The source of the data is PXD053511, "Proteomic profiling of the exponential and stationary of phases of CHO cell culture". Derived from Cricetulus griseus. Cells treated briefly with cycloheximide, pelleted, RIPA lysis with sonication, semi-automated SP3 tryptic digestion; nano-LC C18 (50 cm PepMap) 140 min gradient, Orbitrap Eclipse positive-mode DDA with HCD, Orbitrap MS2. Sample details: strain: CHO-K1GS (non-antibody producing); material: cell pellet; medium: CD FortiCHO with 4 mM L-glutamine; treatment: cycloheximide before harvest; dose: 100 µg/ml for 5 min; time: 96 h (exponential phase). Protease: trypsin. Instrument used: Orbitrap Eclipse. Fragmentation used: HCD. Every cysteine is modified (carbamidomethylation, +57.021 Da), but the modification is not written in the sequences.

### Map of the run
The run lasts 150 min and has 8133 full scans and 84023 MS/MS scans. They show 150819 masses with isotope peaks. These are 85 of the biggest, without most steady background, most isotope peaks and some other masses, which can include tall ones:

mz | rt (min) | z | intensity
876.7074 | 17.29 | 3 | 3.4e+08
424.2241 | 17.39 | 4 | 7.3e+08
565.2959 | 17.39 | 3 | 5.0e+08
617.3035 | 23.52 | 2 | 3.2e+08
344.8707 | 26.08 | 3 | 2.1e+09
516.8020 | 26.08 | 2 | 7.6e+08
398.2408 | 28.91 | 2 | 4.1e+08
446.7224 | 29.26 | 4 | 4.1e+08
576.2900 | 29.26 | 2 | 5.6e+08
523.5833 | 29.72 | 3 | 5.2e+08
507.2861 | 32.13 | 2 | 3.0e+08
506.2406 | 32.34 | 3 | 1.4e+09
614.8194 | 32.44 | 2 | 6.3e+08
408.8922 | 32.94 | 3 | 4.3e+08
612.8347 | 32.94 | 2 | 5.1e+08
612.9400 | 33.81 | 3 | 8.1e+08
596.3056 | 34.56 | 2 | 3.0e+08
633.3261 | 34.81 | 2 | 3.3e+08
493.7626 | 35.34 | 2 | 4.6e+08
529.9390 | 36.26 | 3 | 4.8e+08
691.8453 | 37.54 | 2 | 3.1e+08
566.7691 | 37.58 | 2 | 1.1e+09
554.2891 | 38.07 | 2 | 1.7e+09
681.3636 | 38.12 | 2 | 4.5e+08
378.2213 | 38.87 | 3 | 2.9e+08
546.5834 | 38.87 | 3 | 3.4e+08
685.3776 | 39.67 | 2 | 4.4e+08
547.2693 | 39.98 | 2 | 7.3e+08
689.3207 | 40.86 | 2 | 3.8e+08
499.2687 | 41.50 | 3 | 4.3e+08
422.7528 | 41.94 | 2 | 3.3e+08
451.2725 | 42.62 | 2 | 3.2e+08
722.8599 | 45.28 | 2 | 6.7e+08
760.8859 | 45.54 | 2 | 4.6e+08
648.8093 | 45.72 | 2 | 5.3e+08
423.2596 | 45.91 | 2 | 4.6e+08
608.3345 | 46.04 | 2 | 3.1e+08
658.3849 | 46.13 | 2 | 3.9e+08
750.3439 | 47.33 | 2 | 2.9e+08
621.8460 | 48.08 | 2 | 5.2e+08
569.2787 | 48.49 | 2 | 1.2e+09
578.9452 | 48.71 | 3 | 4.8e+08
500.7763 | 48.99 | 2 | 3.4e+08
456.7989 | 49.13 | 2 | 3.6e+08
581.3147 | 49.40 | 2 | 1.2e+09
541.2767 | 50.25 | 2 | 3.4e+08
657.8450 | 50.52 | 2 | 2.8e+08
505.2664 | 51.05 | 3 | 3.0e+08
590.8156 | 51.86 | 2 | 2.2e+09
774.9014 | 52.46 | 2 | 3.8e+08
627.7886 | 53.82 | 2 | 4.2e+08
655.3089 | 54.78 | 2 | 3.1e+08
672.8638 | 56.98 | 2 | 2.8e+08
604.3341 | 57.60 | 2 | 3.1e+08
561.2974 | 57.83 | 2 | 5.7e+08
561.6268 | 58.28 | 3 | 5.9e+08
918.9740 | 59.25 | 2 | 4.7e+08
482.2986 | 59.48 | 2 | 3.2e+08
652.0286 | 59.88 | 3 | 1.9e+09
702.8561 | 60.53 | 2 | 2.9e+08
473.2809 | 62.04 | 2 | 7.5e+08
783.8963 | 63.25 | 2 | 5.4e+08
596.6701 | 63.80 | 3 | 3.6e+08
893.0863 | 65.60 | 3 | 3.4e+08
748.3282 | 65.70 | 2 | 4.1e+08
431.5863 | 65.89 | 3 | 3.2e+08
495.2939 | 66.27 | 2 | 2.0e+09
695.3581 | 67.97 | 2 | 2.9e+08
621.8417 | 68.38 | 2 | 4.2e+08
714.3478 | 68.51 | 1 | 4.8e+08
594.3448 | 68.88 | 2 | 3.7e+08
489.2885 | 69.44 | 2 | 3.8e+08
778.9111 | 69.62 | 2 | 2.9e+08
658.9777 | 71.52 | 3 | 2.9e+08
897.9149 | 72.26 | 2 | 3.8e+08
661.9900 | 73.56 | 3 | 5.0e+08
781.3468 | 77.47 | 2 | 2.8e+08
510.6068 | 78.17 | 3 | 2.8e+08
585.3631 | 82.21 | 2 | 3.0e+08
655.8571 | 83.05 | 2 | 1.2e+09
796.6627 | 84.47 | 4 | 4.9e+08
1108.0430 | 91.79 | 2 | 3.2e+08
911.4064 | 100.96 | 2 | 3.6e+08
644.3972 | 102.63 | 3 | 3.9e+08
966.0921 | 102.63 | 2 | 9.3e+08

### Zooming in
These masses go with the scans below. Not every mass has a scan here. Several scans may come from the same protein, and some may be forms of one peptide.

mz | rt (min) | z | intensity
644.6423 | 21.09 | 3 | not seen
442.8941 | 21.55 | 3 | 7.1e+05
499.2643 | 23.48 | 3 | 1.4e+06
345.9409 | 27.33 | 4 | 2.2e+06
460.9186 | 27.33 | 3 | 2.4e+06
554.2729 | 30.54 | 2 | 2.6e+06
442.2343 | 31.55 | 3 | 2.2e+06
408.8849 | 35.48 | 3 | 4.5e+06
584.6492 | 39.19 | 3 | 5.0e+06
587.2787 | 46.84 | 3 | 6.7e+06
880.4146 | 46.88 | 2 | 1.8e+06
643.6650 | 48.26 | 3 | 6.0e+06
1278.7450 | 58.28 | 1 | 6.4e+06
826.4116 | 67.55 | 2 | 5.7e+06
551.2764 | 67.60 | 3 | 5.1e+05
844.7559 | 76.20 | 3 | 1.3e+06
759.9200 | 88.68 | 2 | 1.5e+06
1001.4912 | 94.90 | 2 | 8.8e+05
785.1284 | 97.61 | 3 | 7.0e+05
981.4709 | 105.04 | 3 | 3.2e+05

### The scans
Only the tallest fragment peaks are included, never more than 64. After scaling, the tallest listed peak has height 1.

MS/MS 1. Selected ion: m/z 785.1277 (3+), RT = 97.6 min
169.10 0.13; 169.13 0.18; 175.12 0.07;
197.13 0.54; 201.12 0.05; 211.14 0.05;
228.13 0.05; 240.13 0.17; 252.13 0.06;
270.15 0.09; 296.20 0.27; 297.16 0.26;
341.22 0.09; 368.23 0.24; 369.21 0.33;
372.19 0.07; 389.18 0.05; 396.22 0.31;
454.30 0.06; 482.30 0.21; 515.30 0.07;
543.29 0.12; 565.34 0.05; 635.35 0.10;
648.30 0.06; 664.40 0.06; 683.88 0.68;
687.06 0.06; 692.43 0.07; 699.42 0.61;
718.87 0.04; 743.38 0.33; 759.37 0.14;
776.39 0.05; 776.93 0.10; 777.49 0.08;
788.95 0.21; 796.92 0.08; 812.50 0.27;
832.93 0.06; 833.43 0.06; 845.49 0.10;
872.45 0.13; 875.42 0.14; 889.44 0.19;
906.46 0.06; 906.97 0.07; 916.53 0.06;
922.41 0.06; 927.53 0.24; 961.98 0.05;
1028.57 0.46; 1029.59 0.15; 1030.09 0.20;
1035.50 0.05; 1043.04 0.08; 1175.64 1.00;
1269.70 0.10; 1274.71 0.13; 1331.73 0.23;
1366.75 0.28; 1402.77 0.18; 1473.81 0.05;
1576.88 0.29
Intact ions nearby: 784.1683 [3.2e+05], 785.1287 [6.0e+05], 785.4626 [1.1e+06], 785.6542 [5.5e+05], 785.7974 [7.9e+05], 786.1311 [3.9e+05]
Sequence: not identified

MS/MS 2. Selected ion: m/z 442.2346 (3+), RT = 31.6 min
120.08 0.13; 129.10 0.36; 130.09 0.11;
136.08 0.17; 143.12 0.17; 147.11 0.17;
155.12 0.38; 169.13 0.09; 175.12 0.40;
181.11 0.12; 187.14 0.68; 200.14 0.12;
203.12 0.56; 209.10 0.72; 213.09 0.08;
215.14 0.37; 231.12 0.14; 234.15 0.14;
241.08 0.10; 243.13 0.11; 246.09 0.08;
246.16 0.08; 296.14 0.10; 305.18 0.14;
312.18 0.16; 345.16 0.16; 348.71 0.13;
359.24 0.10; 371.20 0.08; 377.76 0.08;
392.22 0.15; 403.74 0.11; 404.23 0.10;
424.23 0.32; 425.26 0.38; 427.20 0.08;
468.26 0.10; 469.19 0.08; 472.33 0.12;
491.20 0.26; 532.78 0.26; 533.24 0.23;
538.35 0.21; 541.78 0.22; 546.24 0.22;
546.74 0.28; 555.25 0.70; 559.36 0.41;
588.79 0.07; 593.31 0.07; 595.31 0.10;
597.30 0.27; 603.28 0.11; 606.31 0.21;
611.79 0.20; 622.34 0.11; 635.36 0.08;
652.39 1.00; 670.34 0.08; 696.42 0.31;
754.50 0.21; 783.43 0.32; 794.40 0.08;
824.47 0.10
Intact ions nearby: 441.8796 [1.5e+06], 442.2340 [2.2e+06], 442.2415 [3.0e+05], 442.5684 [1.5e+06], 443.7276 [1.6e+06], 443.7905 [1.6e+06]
Sequence: LEEEQHSLLAR
Confidence: 0.99
Protein: IKBKB interacting protein (Ikbip, G3I2N0)
Explained peaks:
175.12 y1
215.14 a2
243.13 b2
246.16 y2
348.71 y6(2+)
359.24 y3
403.74 y7-H2O(2+)
404.23 y7-NH3(2+)
468.26 y8-H2O(2+)
472.33 y4
532.78 y9-H2O(2+)
541.78 y9(2+)
559.36 y5
597.30 y10-H2O(2+)
606.31 y10(2+)
696.42 y6
824.47 y7

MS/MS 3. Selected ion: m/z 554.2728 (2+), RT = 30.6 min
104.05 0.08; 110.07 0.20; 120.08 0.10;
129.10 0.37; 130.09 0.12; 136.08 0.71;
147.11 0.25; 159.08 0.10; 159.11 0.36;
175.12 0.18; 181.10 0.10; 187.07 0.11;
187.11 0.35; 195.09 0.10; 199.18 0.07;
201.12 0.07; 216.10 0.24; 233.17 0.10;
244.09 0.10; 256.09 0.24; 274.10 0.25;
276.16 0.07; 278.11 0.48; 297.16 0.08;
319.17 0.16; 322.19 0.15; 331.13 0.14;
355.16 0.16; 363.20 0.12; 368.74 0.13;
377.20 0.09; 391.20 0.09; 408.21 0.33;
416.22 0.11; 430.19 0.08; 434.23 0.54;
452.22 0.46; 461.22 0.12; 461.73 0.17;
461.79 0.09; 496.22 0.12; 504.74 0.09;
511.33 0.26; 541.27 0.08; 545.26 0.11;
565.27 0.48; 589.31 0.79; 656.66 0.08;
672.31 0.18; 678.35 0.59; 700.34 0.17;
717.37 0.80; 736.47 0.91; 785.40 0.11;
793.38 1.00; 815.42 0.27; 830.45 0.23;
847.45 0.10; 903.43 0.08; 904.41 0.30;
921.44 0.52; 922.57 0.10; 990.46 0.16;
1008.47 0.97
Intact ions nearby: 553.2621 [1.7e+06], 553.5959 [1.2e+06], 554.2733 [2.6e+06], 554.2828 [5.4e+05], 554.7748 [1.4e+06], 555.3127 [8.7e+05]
Sequence: VSQDLMGTEK
Confidence: 0.99
Protein: IKBKB interacting protein (Ikbip, G3I2N0)
Explained peaks:
104.05 M immonium
129.10 y1-H2O
130.09 y1-NH3
147.11 y1
159.08 internal-GT
159.11 a2
187.11 b2
216.10 internal-SQ
244.09 internal-QD
276.16 y2
297.16 b3-H2O
331.13 internal-SQD
377.20 y3
416.22 y4-H2O
430.19 b4
434.23 y4
452.22 y8-H2O(2+)
461.22 y8(2+)
496.22 y9-NH3(2+)
504.74 y9(2+)
545.26 parent-H2O(2+)
565.27 y5
678.35 y6
793.38 y7
903.43 y8-H2O
904.41 y8-NH3
921.44 y8
990.46 y9-H2O
1008.47 y9

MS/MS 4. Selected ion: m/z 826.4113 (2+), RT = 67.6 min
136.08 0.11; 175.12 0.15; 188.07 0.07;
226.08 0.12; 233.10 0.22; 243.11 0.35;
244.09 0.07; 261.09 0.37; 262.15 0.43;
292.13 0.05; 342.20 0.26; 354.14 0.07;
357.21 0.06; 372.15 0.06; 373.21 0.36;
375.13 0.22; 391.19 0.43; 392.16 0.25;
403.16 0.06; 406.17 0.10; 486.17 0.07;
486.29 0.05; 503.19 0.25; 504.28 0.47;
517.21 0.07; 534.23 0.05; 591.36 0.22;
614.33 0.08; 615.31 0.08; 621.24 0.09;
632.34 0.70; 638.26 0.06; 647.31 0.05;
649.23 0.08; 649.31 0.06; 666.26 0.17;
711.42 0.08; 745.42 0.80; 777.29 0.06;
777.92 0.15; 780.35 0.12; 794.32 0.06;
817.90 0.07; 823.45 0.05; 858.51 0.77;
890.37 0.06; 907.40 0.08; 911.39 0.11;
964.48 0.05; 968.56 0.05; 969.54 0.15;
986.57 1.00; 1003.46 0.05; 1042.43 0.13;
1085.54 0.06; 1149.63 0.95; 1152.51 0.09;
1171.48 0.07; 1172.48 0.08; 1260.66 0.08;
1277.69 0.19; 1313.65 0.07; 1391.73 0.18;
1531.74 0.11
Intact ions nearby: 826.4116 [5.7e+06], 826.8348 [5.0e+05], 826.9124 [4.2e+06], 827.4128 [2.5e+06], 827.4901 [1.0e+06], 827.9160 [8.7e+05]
Sequence: MENQYQLLQIESR
Confidence: 0.99
Protein: IKBKB interacting protein (Ikbip, G3I2N0)
Explained peaks:
136.08 Y immonium
175.12 y1
226.08 internal-EN-H2O
233.10 a2
243.11 internal-NQ
244.09 internal-EN
261.09 b2
262.15 y2
292.13 internal-QY
354.14 internal-ENQ-H2O
372.15 internal-ENQ
375.13 b3
391.19 y3
406.17 internal-NQY
486.17 b4-NH3
503.19 b4
504.28 y4
534.23 internal-NQYQ
614.33 y5-H2O
615.31 y5-NH3
632.34 y5
638.26 a5
649.23 b5-NH3
666.26 b5
745.42 y6
777.29 b6-NH3
794.32 b6
817.90 parent-NH3(2+)
858.51 y7
890.37 b7-NH3
907.40 b7
968.56 y8-H2O
969.54 y8-NH3
986.57 y8
1003.46 b8-NH3
1149.63 y9
1260.66 y10-NH3
1277.69 y10
1391.73 y11
Apparently also in the isolation window: ETSYEMMMQCVSR, 2+, precursor 826.34. Ions: y5 649.31, y6 780.35, y7 911.39, y8 1042.43, y9 1171.48

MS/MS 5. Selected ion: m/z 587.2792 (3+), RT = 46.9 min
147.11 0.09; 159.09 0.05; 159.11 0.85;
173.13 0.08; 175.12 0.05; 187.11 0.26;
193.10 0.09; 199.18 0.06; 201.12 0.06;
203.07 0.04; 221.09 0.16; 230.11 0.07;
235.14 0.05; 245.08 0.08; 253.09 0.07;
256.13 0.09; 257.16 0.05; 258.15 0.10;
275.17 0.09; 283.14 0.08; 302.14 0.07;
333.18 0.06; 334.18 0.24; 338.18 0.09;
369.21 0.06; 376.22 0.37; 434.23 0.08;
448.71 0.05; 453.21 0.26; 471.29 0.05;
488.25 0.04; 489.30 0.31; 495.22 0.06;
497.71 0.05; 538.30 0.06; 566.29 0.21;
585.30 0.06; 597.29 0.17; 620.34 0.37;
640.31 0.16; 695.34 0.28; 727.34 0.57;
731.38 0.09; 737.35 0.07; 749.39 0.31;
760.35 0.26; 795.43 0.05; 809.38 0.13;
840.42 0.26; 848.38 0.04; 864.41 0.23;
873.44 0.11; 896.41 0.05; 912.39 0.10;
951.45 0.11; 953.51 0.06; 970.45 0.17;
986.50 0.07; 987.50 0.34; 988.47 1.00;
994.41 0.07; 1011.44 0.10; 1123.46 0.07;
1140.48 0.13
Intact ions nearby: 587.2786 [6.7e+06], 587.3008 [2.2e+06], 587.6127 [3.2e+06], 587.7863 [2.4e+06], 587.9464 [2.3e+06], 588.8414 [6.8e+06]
Sequence: SIHDIENSDEMLTQK
Confidence: 0.99
Protein: IKBKB interacting protein (Ikbip, G3I2N0)
Explained peaks:
147.11 y1
173.13 a2
201.12 b2
257.16 y2-H2O
258.15 y2-NH3
275.17 y2
338.18 b3
376.22 y3
448.71 b8(2+)
453.21 b4
471.29 y4-H2O
489.30 y4
495.22 internal-HDIE
497.71 b9-NH3(2+)
538.30 a5
566.29 b5
620.34 y5
695.34 b6
731.38 y6-H2O
749.39 y6
809.38 b7
864.41 y7
896.41 b8
951.45 y8
994.41 b9-NH3
1011.44 b9
1123.46 b10-NH3
1140.48 b10

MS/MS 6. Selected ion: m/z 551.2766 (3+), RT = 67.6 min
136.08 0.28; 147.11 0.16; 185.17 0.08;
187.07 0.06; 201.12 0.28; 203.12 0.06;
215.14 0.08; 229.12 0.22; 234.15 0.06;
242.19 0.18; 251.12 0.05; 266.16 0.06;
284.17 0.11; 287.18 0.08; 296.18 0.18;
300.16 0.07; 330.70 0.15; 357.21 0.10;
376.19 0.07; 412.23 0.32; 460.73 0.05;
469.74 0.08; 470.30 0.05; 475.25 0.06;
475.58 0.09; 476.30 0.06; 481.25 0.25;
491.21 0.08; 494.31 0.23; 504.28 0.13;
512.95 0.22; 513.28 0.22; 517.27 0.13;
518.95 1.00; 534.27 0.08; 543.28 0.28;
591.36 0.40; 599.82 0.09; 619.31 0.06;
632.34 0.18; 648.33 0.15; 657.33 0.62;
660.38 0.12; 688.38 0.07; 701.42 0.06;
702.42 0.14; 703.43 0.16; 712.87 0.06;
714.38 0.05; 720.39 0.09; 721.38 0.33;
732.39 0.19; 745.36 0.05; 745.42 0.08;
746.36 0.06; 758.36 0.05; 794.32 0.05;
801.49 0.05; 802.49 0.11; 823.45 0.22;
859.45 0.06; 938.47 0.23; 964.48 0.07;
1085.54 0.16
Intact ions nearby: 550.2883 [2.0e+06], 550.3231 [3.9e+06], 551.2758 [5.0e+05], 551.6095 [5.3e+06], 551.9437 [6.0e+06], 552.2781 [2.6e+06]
The same neutral mass as scan 4, in a different charge state and at about the same time. Shared peaks include scan 4's b6, y4, y5 and y6.
Sequence: MENQYQLLQIESR
Confidence: 0.90
Protein: IKBKB interacting protein (Ikbip, G3I2N0)
Explained peaks:
136.08 Y immonium
504.28 y4
632.34 y5
745.42 y6
794.32 b6

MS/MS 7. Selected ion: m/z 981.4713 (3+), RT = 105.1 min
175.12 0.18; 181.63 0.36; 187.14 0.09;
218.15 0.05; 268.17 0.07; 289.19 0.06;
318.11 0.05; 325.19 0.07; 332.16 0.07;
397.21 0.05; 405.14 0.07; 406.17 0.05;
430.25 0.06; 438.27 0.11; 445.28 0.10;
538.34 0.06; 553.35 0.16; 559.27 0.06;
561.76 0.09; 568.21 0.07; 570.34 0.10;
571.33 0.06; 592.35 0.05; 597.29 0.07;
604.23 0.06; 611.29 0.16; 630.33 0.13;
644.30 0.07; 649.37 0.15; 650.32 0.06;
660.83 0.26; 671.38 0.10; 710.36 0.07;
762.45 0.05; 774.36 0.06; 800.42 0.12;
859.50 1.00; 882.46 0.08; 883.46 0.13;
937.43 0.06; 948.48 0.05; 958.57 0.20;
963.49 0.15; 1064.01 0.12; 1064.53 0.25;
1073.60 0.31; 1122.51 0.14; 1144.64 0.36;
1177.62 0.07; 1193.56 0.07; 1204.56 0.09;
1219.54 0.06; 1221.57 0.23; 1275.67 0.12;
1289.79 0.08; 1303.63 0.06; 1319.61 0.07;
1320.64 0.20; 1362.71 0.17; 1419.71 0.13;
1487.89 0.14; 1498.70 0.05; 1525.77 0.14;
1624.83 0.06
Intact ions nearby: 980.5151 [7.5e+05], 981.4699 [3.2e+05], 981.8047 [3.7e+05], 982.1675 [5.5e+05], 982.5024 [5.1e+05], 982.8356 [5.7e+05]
Sequence: YNQPFEDDPLVQMSTLTYETPQGLR
Confidence: 0.90
Protein: Holliday junction recognition protein (Hjurp, G3IET5)
Explained peaks:
175.12 y1
406.17 b3
570.34 y5
671.38 y6
800.42 y7
963.49 y8
1064.53 y9
1177.62 y10
1219.54 b10
Apparently also in the isolation window: ITENTSQYQGVVVYSMADVPLGFGVAAK, 3+, precursor 982.17. Ions: y2 218.15, y3 289.19, y5 445.28, b5 559.27, y6 592.35, y7 649.37, y8 762.45, b7 774.36, y9 859.50, b8 937.43, y10 958.57, y11 1073.60, b10 1122.51, y12 1144.64, b11 1221.57, y13 1275.67, b12 1320.64, y14 1362.71, b13 1419.71, y15 1525.77

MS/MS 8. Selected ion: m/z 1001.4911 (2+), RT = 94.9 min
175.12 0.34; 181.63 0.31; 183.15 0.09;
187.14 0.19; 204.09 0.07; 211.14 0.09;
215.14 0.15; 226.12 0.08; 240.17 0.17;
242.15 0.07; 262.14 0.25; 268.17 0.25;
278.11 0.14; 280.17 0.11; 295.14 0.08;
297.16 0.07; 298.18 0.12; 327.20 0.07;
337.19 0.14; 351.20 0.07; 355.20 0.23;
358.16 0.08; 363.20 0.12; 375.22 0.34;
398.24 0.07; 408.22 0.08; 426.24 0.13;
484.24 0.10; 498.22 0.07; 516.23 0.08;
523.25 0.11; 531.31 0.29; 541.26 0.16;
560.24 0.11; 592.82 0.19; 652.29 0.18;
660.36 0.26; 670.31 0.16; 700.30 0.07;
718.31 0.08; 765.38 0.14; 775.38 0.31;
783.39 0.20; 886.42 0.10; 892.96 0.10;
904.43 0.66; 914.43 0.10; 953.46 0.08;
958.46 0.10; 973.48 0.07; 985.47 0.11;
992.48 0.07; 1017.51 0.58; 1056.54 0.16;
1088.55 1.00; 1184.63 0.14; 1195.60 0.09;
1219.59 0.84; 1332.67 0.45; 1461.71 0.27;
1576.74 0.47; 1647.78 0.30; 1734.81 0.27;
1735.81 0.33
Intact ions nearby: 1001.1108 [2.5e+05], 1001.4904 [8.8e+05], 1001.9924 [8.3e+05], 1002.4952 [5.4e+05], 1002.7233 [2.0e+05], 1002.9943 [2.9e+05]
Sequence: GPLSADELMAIEDEGVLDK
Confidence: 0.99
Protein: Smoothelin isoform X4 (Smtn, A0A9J7J5Z4)
Explained peaks:
183.15 internal-PL-CO
211.14 internal-PL
240.17 a3
262.14 y2
268.17 b3
280.17 internal-PLS-H2O
298.18 internal-PLS
327.20 a4
337.19 b4-H2O
355.20 b4
358.16 internal-DEL
375.22 y3
398.24 a5
408.22 b5-H2O
426.24 b5
484.24 internal-PLSAD
523.25 b6-H2O
531.31 y5
541.26 b6
652.29 b7-H2O
660.36 y6
670.31 b7
765.38 b8-H2O
775.38 y7
783.39 b8
904.43 y8
914.43 b9
985.47 b10
992.48 parent-H2O(2+)
1017.51 y9
1088.55 y10
1219.59 y11
1332.67 y12
1461.71 y13
1576.74 y14
1647.78 y15
1734.81 y16
1735.81 y16+i

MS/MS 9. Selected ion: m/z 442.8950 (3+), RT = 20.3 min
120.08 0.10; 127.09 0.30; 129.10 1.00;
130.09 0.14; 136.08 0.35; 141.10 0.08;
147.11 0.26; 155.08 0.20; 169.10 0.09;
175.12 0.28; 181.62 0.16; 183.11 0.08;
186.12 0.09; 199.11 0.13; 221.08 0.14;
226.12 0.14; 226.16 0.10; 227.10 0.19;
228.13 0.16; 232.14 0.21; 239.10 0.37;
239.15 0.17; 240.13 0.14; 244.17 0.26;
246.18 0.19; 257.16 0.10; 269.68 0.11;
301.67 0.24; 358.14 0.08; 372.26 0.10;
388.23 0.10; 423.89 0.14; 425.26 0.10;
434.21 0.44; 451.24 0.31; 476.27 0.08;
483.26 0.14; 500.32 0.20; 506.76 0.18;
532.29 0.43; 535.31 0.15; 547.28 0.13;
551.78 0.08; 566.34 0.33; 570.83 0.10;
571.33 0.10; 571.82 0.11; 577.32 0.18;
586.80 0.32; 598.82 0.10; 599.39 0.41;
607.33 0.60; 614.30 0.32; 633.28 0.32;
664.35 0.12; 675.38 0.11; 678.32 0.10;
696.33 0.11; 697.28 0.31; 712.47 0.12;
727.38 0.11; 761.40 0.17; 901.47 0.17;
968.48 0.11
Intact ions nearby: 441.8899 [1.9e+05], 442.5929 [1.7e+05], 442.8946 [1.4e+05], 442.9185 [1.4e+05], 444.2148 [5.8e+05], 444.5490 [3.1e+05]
Sequence: GPAAEPEKLSDGR
Confidence: 0.99
Protein: IKBKB interacting protein (Ikbip, G3I2N0)
Explained peaks:
127.09 a2
155.08 b2
175.12 y1
226.12 b3
232.14 y2
423.89 y12(3+)
451.24 y8(2+)
506.76 y9-H2O(2+)
547.28 y5
586.80 y11(2+)
675.38 y6
901.47 y8
Apparently also in the isolation window: GKAPEMIVQKPK, 3+, precursor 442.59. Ions: y1 147.11, b2 186.12, y2 244.17, b3 257.16, y3 372.26, b5 483.26, y4 500.32, y5 599.39, b6 614.30, y6 712.47, b7 727.38

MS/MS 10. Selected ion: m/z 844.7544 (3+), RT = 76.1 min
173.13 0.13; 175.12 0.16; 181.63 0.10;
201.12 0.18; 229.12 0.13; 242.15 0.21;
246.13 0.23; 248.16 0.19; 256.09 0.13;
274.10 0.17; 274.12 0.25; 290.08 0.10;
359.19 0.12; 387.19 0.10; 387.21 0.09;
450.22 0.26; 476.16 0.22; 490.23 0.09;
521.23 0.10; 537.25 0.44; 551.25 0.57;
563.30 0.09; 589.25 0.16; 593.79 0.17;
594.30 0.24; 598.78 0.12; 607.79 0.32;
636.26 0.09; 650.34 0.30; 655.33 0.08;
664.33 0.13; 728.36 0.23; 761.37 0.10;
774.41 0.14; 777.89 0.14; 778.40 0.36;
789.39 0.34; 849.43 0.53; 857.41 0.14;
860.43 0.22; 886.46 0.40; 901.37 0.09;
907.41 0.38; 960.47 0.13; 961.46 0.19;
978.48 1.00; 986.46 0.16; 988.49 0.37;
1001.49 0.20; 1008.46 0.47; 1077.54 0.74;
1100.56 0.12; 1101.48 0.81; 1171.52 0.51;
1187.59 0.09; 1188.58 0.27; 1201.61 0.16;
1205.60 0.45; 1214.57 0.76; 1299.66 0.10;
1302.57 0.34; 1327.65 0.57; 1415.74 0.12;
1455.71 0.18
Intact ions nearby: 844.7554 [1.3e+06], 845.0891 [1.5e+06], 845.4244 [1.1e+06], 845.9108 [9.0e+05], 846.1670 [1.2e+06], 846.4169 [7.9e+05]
Sequence: TVNRQEEEDLLQVEAQLSSDTK
Confidence: 0.99
Protein: IKBKB interacting protein (Ikbip, G3I2N0)
Explained peaks:
173.13 a2
201.12 b2
229.12 internal-DL
242.15 internal-LQ
248.16 y2
450.22 y4
537.25 y5
551.25 b9(2+)
594.30 y11-H2O(2+)
598.78 b10-H2O(2+)
607.79 b10(2+)
650.34 y6
655.33 b11-H2O(2+)
664.33 b11(2+)
728.36 b6
761.37 y7-NH3
777.89 b13(2+)
778.40 y7
849.43 y8
857.41 b7
960.47 y9-H2O
978.48 y9
986.46 b8
1077.54 y10
1101.48 b9
1187.59 y11-H2O
1188.58 y11-NH3
1205.60 y11
1214.57 b10
1299.66 a11
1327.65 b11
1455.71 b12
Apparently also in the isolation window: GTDIMYTGTIDCWR, 2+, precursor 844.88. Ions: y1 175.12, b3 274.10, b4 387.19, y3 521.23, y4 636.26, y7 907.41, y8 1008.46, y9 1171.52, y10 1302.57

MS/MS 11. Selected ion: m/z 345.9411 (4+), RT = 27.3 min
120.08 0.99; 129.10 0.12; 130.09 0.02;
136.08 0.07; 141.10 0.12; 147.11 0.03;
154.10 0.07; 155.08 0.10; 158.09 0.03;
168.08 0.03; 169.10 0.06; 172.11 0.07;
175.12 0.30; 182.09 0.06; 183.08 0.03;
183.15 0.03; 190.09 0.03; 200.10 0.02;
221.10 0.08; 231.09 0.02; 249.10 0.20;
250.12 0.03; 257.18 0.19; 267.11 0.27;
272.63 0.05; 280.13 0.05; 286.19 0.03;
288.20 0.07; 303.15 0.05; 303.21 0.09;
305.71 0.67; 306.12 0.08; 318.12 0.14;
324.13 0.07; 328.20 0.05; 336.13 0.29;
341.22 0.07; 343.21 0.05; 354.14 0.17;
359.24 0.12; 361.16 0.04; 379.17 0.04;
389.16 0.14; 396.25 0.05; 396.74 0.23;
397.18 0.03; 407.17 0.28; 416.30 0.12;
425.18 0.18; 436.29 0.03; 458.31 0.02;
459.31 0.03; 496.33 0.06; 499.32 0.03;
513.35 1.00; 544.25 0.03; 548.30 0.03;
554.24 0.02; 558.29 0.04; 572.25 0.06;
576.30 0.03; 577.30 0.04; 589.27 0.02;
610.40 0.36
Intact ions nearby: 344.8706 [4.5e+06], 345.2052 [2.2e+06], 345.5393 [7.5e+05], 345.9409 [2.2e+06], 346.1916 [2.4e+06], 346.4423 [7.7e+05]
Sequence: EHSAFQAPPLKR
Confidence: 0.99
Protein: Translocating chain-associated membrane protein (Tram1, A0A8C2LZF8)
Explained peaks:
120.08 F immonium
141.10 internal-AP-CO
158.09 y1-NH3
169.10 internal-AP
172.11 internal-QA-CO
175.12 y1
200.10 internal-QA
249.10 b2-H2O
257.18 y4(2+)
267.11 b2
286.19 y2-NH3
303.21 y2
305.71 y5(2+)
336.13 b3-H2O
341.22 y6(2+)
343.21 y9(3+)
354.14 b3
396.74 y7-NH3(2+)
397.18 a4
407.17 b4-H2O
416.30 y3
425.18 b4
436.29 internal-PPLK
496.33 y4-NH3
513.35 y4
544.25 a5
554.24 b5-H2O
572.25 b5
610.40 y5

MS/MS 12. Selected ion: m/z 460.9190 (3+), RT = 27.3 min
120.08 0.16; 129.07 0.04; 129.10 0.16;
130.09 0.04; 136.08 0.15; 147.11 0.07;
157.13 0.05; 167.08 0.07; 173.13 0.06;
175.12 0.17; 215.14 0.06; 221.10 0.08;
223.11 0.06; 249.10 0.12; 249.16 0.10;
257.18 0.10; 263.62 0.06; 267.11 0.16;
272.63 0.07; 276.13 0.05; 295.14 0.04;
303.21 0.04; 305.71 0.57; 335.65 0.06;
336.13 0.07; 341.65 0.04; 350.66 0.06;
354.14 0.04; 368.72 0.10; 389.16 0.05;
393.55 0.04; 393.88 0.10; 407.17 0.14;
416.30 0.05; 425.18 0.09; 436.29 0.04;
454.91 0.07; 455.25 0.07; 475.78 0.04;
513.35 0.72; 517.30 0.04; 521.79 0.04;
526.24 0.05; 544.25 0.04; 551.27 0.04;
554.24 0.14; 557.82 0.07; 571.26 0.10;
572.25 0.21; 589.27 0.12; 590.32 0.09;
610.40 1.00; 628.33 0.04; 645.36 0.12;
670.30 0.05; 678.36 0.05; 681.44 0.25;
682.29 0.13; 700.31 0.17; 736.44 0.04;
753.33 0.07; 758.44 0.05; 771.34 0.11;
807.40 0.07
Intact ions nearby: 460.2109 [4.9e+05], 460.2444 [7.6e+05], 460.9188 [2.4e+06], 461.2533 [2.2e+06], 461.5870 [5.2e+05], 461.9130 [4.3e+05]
The same neutral mass as scan 11, in a different charge state and at about the same time. Recurring here: that scan's b5, y1, y2, y3, y4, y4(2+), y5 and y5(2+).
Sequence: EHSAFQAPPLKR
Confidence: 0.99
Protein: Translocating chain-associated membrane protein (Tram1, A0A8C2LZF8)
Explained peaks:
120.08 F immonium
175.12 y1
249.10 b2-H2O
257.18 y4(2+)
267.11 b2
276.13 internal-FQ
303.21 y2
305.71 y5(2+)
336.13 b3-H2O
341.65 b6-H2O(2+)
350.66 b6(2+)
354.14 b3
407.17 b4-H2O
416.30 y3
425.18 b4
436.29 internal-PPLK
454.91 parent-H2O(3+)
455.25 parent-H2O(3+)+i
513.35 y4
544.25 a5
554.24 b5-H2O
557.82 y10(2+)
572.25 b5
610.40 y5
681.44 y6
682.29 b6-H2O
700.31 b6
753.33 b7-H2O
771.34 b7

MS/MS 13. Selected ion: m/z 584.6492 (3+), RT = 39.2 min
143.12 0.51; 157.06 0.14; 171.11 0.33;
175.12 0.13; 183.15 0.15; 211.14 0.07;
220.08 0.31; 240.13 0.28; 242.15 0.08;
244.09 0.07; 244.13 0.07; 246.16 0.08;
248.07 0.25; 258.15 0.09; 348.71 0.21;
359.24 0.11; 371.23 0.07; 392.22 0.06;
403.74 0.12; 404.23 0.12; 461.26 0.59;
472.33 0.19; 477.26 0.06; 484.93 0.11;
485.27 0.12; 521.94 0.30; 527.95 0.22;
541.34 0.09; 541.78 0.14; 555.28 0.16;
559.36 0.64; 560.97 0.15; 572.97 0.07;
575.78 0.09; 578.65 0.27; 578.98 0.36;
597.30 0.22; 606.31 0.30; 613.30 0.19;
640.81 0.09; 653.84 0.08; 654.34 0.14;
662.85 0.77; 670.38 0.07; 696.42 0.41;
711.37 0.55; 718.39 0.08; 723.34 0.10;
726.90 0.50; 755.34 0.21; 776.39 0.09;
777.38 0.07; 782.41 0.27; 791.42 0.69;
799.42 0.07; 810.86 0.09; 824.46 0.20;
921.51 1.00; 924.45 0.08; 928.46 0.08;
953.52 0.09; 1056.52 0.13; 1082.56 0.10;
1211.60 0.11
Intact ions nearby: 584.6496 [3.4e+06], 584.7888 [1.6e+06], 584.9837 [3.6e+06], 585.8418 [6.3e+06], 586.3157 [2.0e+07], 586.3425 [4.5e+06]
Compared with scan 2, this peptide measures about 427.24 Da heavier. Shared peaks include scan 2's y2, y3, y4, y5, y6, y6(2+), y9(2+) and y10(2+). Shifted by that mass: scan 2's b2 to 670.38 (b6 here).
Sequence: AVEKLEEEQHSLLAR
Confidence: 0.99
Protein: IKBKB interacting protein (Ikbip, G3I2N0)
Explained peaks:
143.12 a2
171.11 b2
175.12 y1
240.13 internal-EK-H2O
246.16 y2
258.15 internal-EK
348.71 y6(2+)
359.24 y3
371.23 internal-EKL
403.74 y7-H2O(2+)
404.23 y7-NH3(2+)
472.33 y4
477.26 y8(2+)
484.93 y12(3+)
485.27 y12(3+)+i
527.95 y13(3+)
541.34 b5
541.78 y9(2+)
559.36 y5
560.97 y14(3+)
578.65 parent-H2O(3+)
578.98 parent-NH3(3+)
597.30 b10(2+)
606.31 y10(2+)
640.81 b11(2+)
653.84 y11-H2O(2+)
662.85 y11(2+)
670.38 b6
696.42 y6
718.39 y12-NH3(2+)
726.90 y12(2+)
782.41 y13-H2O(2+)
791.42 y13(2+)
799.42 b7
928.46 b8
953.52 y8
1056.52 b9
1082.56 y9
1211.60 y10
Apparently also in the isolation window: CSPIGVYTSGK, 2+, precursor 584.79. Ions: b2 248.07, y4 392.22, y5 555.28, y6 654.34, y7 711.37, y9 921.51

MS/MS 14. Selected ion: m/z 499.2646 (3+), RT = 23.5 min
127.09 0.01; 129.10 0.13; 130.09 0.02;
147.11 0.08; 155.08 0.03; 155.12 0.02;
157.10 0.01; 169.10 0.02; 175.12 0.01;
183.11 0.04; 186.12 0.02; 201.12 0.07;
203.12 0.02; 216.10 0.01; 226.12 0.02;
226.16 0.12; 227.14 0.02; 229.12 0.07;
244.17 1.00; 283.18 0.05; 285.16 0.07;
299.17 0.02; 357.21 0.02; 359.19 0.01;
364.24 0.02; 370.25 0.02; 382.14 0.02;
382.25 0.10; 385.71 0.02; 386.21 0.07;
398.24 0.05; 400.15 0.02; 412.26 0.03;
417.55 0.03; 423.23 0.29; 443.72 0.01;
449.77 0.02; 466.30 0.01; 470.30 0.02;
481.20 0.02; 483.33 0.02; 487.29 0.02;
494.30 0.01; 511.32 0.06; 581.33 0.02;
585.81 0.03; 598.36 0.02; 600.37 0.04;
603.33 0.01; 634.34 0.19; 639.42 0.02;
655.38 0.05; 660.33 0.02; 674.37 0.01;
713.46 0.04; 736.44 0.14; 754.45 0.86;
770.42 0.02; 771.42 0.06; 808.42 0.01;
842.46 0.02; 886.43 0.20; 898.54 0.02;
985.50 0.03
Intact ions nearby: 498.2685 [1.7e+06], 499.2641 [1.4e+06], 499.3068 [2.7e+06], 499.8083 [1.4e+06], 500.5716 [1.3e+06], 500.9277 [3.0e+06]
Sequence: LDPGKVPEQEQQK
Confidence: 0.99
Protein: Smoothelin isoform X4 (Smtn, A0A9J7J5Z4)
Explained peaks:
129.10 y1-H2O
130.09 y1-NH3
147.11 y1
201.12 a2
229.12 b2
423.23 y11(3+)
443.72 y7(2+)
585.81 y10(2+)
634.34 y11(2+)
660.33 y5
886.43 y7
985.50 y8
Apparently also in the isolation window: VGQLLKDPK, 2+, precursor 499.31. Ions: b2 157.10, y2 244.17, b3 285.16, y3 359.19, b4 398.24, y4 487.29, b5 511.32, y5 600.37, b6 639.42, y6 713.46, b7 754.45, y8 898.54

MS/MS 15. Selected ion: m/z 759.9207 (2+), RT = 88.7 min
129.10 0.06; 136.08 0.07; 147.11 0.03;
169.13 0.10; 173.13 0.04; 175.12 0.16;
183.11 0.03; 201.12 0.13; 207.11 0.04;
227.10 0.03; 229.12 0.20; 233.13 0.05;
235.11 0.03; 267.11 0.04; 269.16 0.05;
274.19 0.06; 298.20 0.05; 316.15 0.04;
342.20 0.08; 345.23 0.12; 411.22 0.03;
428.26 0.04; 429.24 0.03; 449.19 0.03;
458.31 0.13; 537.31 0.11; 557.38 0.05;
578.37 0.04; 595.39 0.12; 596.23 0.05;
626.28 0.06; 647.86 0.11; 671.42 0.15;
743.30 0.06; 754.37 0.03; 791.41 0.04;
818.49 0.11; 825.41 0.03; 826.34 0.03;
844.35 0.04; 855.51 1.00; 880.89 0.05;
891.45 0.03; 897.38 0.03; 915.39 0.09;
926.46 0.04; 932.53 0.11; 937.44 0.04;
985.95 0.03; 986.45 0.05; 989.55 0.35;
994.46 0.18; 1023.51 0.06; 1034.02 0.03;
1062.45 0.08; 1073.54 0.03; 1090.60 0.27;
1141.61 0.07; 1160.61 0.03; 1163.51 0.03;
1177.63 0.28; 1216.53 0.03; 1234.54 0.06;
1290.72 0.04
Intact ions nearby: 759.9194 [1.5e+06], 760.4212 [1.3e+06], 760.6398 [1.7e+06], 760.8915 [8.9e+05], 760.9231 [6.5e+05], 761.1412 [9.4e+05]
Sequence: LDLSTGNFNVLAVR
Confidence: 0.99
Protein: Translocating chain-associated membrane protein (Tram1, A0A8C2LZF8)
Explained peaks:
175.12 y1
201.12 a2
229.12 b2
274.19 y2
316.15 internal-DLS
342.20 b3
345.23 y3
411.22 b4-H2O
429.24 b4
458.31 y4
557.38 y5
671.42 y6
818.49 y7
932.53 y8
989.55 y9
1090.60 y10
1160.61 y11-NH3
1177.63 y11
1290.72 y12
Apparently also in the isolation window: HEEEAFTAFTAKPEDGLNPVPYPPLLR, 4+, precursor 760.39. Ions: b2 267.11, y5 595.39, b5 596.23, b6 743.30, b7 844.35, y7 855.51, b8 915.39, b9 1062.45, b10 1163.51, b11 1234.54

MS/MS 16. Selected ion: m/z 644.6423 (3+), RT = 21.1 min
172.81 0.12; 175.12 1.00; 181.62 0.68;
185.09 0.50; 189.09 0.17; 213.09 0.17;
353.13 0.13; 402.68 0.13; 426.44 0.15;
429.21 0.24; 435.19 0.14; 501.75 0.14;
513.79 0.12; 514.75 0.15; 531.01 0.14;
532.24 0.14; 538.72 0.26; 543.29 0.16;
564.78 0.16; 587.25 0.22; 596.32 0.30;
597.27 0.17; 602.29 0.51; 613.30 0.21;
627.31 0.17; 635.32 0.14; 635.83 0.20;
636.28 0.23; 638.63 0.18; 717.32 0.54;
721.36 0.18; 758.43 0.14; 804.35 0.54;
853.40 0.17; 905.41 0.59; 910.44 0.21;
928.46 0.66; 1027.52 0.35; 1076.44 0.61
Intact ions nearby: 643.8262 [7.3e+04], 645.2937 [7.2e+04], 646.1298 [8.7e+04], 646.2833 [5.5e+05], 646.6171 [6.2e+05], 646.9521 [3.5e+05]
Sequence: KGTENGVNGAVTSN[+0.9840]GADSPR
Confidence: 0.90
Protein: Translocating chain-associated membrane protein (Tram1, A0A8C2LZF8)
Explained peaks:
175.12 y1
185.09 internal-SP
189.09 internal-TS
402.68 y8(2+)
429.21 b9(2+)
564.78 b12(2+)
602.29 y6
638.63 parent-H2O(3+)
717.32 y7
804.35 y8
905.41 y9
910.44 b10-H2O
928.46 b10
1027.52 b11

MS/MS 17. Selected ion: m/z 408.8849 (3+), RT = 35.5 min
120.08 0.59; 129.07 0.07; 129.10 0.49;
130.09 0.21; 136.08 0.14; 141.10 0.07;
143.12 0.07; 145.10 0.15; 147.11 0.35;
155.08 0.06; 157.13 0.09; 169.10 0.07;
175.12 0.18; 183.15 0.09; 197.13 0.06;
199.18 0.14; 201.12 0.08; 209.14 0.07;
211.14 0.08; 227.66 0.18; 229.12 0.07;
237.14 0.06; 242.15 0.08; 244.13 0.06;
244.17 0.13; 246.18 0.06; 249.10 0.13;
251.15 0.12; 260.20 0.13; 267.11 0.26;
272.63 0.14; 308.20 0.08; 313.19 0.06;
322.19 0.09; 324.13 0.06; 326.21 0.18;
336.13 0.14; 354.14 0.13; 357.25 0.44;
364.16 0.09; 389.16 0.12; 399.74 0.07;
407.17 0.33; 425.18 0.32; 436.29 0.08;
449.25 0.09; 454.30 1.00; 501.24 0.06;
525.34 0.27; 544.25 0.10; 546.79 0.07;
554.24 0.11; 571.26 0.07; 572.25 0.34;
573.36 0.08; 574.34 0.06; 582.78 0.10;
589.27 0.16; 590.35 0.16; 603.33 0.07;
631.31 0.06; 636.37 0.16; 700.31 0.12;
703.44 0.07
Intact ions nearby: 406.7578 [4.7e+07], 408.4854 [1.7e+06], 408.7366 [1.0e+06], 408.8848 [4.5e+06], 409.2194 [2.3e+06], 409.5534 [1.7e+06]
Compared with scan 12, the neutral mass is about 156.10 Da lighter. The peaks in common include that scan's b2, b3, b4, b5 and b6. Shifted by that mass, divided by the ion's charge: scan 12's y2 to 147.11 (y1 here), y3 to 260.20 (y2 here), y4 to 357.25 (y3 here), y5 to 454.30 (y4 here), y5(2+) to 227.66 (y4(2+) here).
Sequence: EHSAFQAPPLK
Confidence: 0.99
Protein: Translocating chain-associated membrane protein (Tram1, A0A8C2LZF8)
Explained peaks:
120.08 F immonium
129.10 y1-H2O
130.09 y1-NH3
141.10 internal-AP-CO
147.11 y1
169.10 internal-AP
183.15 internal-PL-CO
211.14 internal-PL
227.66 y4(2+)
249.10 b2-H2O
260.20 y2
267.11 b2
308.20 internal-PPL
336.13 b3-H2O
354.14 b3
357.25 y3
407.17 b4-H2O
425.18 b4
436.29 y4-H2O
454.30 y4
525.34 y5
544.25 a5
554.24 b5-H2O
572.25 b5
636.37 y6-NH3
700.31 b6

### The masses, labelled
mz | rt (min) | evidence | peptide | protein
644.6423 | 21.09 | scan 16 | KGTENGVNGAVTSN[+0.9840]GADSPR | Tram1
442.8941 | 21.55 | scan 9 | GPAAEPEKLSDGR | Ikbip
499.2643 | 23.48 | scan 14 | LDPGKVPEQEQQK | Smtn
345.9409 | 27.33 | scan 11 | EHSAFQAPPLKR | Tram1
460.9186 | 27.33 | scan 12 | EHSAFQAPPLKR | Tram1
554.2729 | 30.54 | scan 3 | VSQDLMGTEK | Ikbip
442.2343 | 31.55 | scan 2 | LEEEQHSLLAR | Ikbip
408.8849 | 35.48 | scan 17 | EHSAFQAPPLK | Tram1
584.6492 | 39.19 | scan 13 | AVEKLEEEQHSLLAR | Ikbip
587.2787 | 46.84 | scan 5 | SIHDIENSDEMLTQK | Ikbip
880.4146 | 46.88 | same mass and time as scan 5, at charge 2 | SIHDIENSDEMLTQK | Ikbip
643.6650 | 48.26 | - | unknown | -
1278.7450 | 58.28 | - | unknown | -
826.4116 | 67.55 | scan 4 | MENQYQLLQIESR | Ikbip
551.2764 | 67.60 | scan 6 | MENQYQLLQIESR | Ikbip
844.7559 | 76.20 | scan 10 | TVNRQEEEDLLQVEAQLSSDTK | Ikbip
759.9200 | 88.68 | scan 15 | LDLSTGNFNVLAVR | Tram1
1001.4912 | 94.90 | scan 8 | GPLSADELMAIEDEGVLDK | Smtn
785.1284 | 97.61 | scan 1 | unknown | -
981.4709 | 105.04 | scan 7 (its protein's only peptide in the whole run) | YNQPFEDDPLVQMSTLTYETPQGLR | Hjurp (rests on one peptide)

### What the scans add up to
- Scans 2, 3, 4, 5, 6, 9, 10 and 13: 7 peptides of IKBKB interacting protein (Ikbip, G3I2N0). These scans cover residues 14-26, 69-81, 127-141, 212-248 and 283-292 of its 373 residues.
- Scans 8 and 14: 2 peptides of Smoothelin isoform X4 (Smtn, A0A9J7J5Z4). These scans cover residues 154-166 and 576-594 of its 944 residues.
- Scans 11, 12, 15, 16 and 17: 4 peptides of Translocating chain-associated membrane protein (Tram1, A0A8C2LZF8). These scans cover residues 284-297, 325-336 and 348-367 of its 374 residues.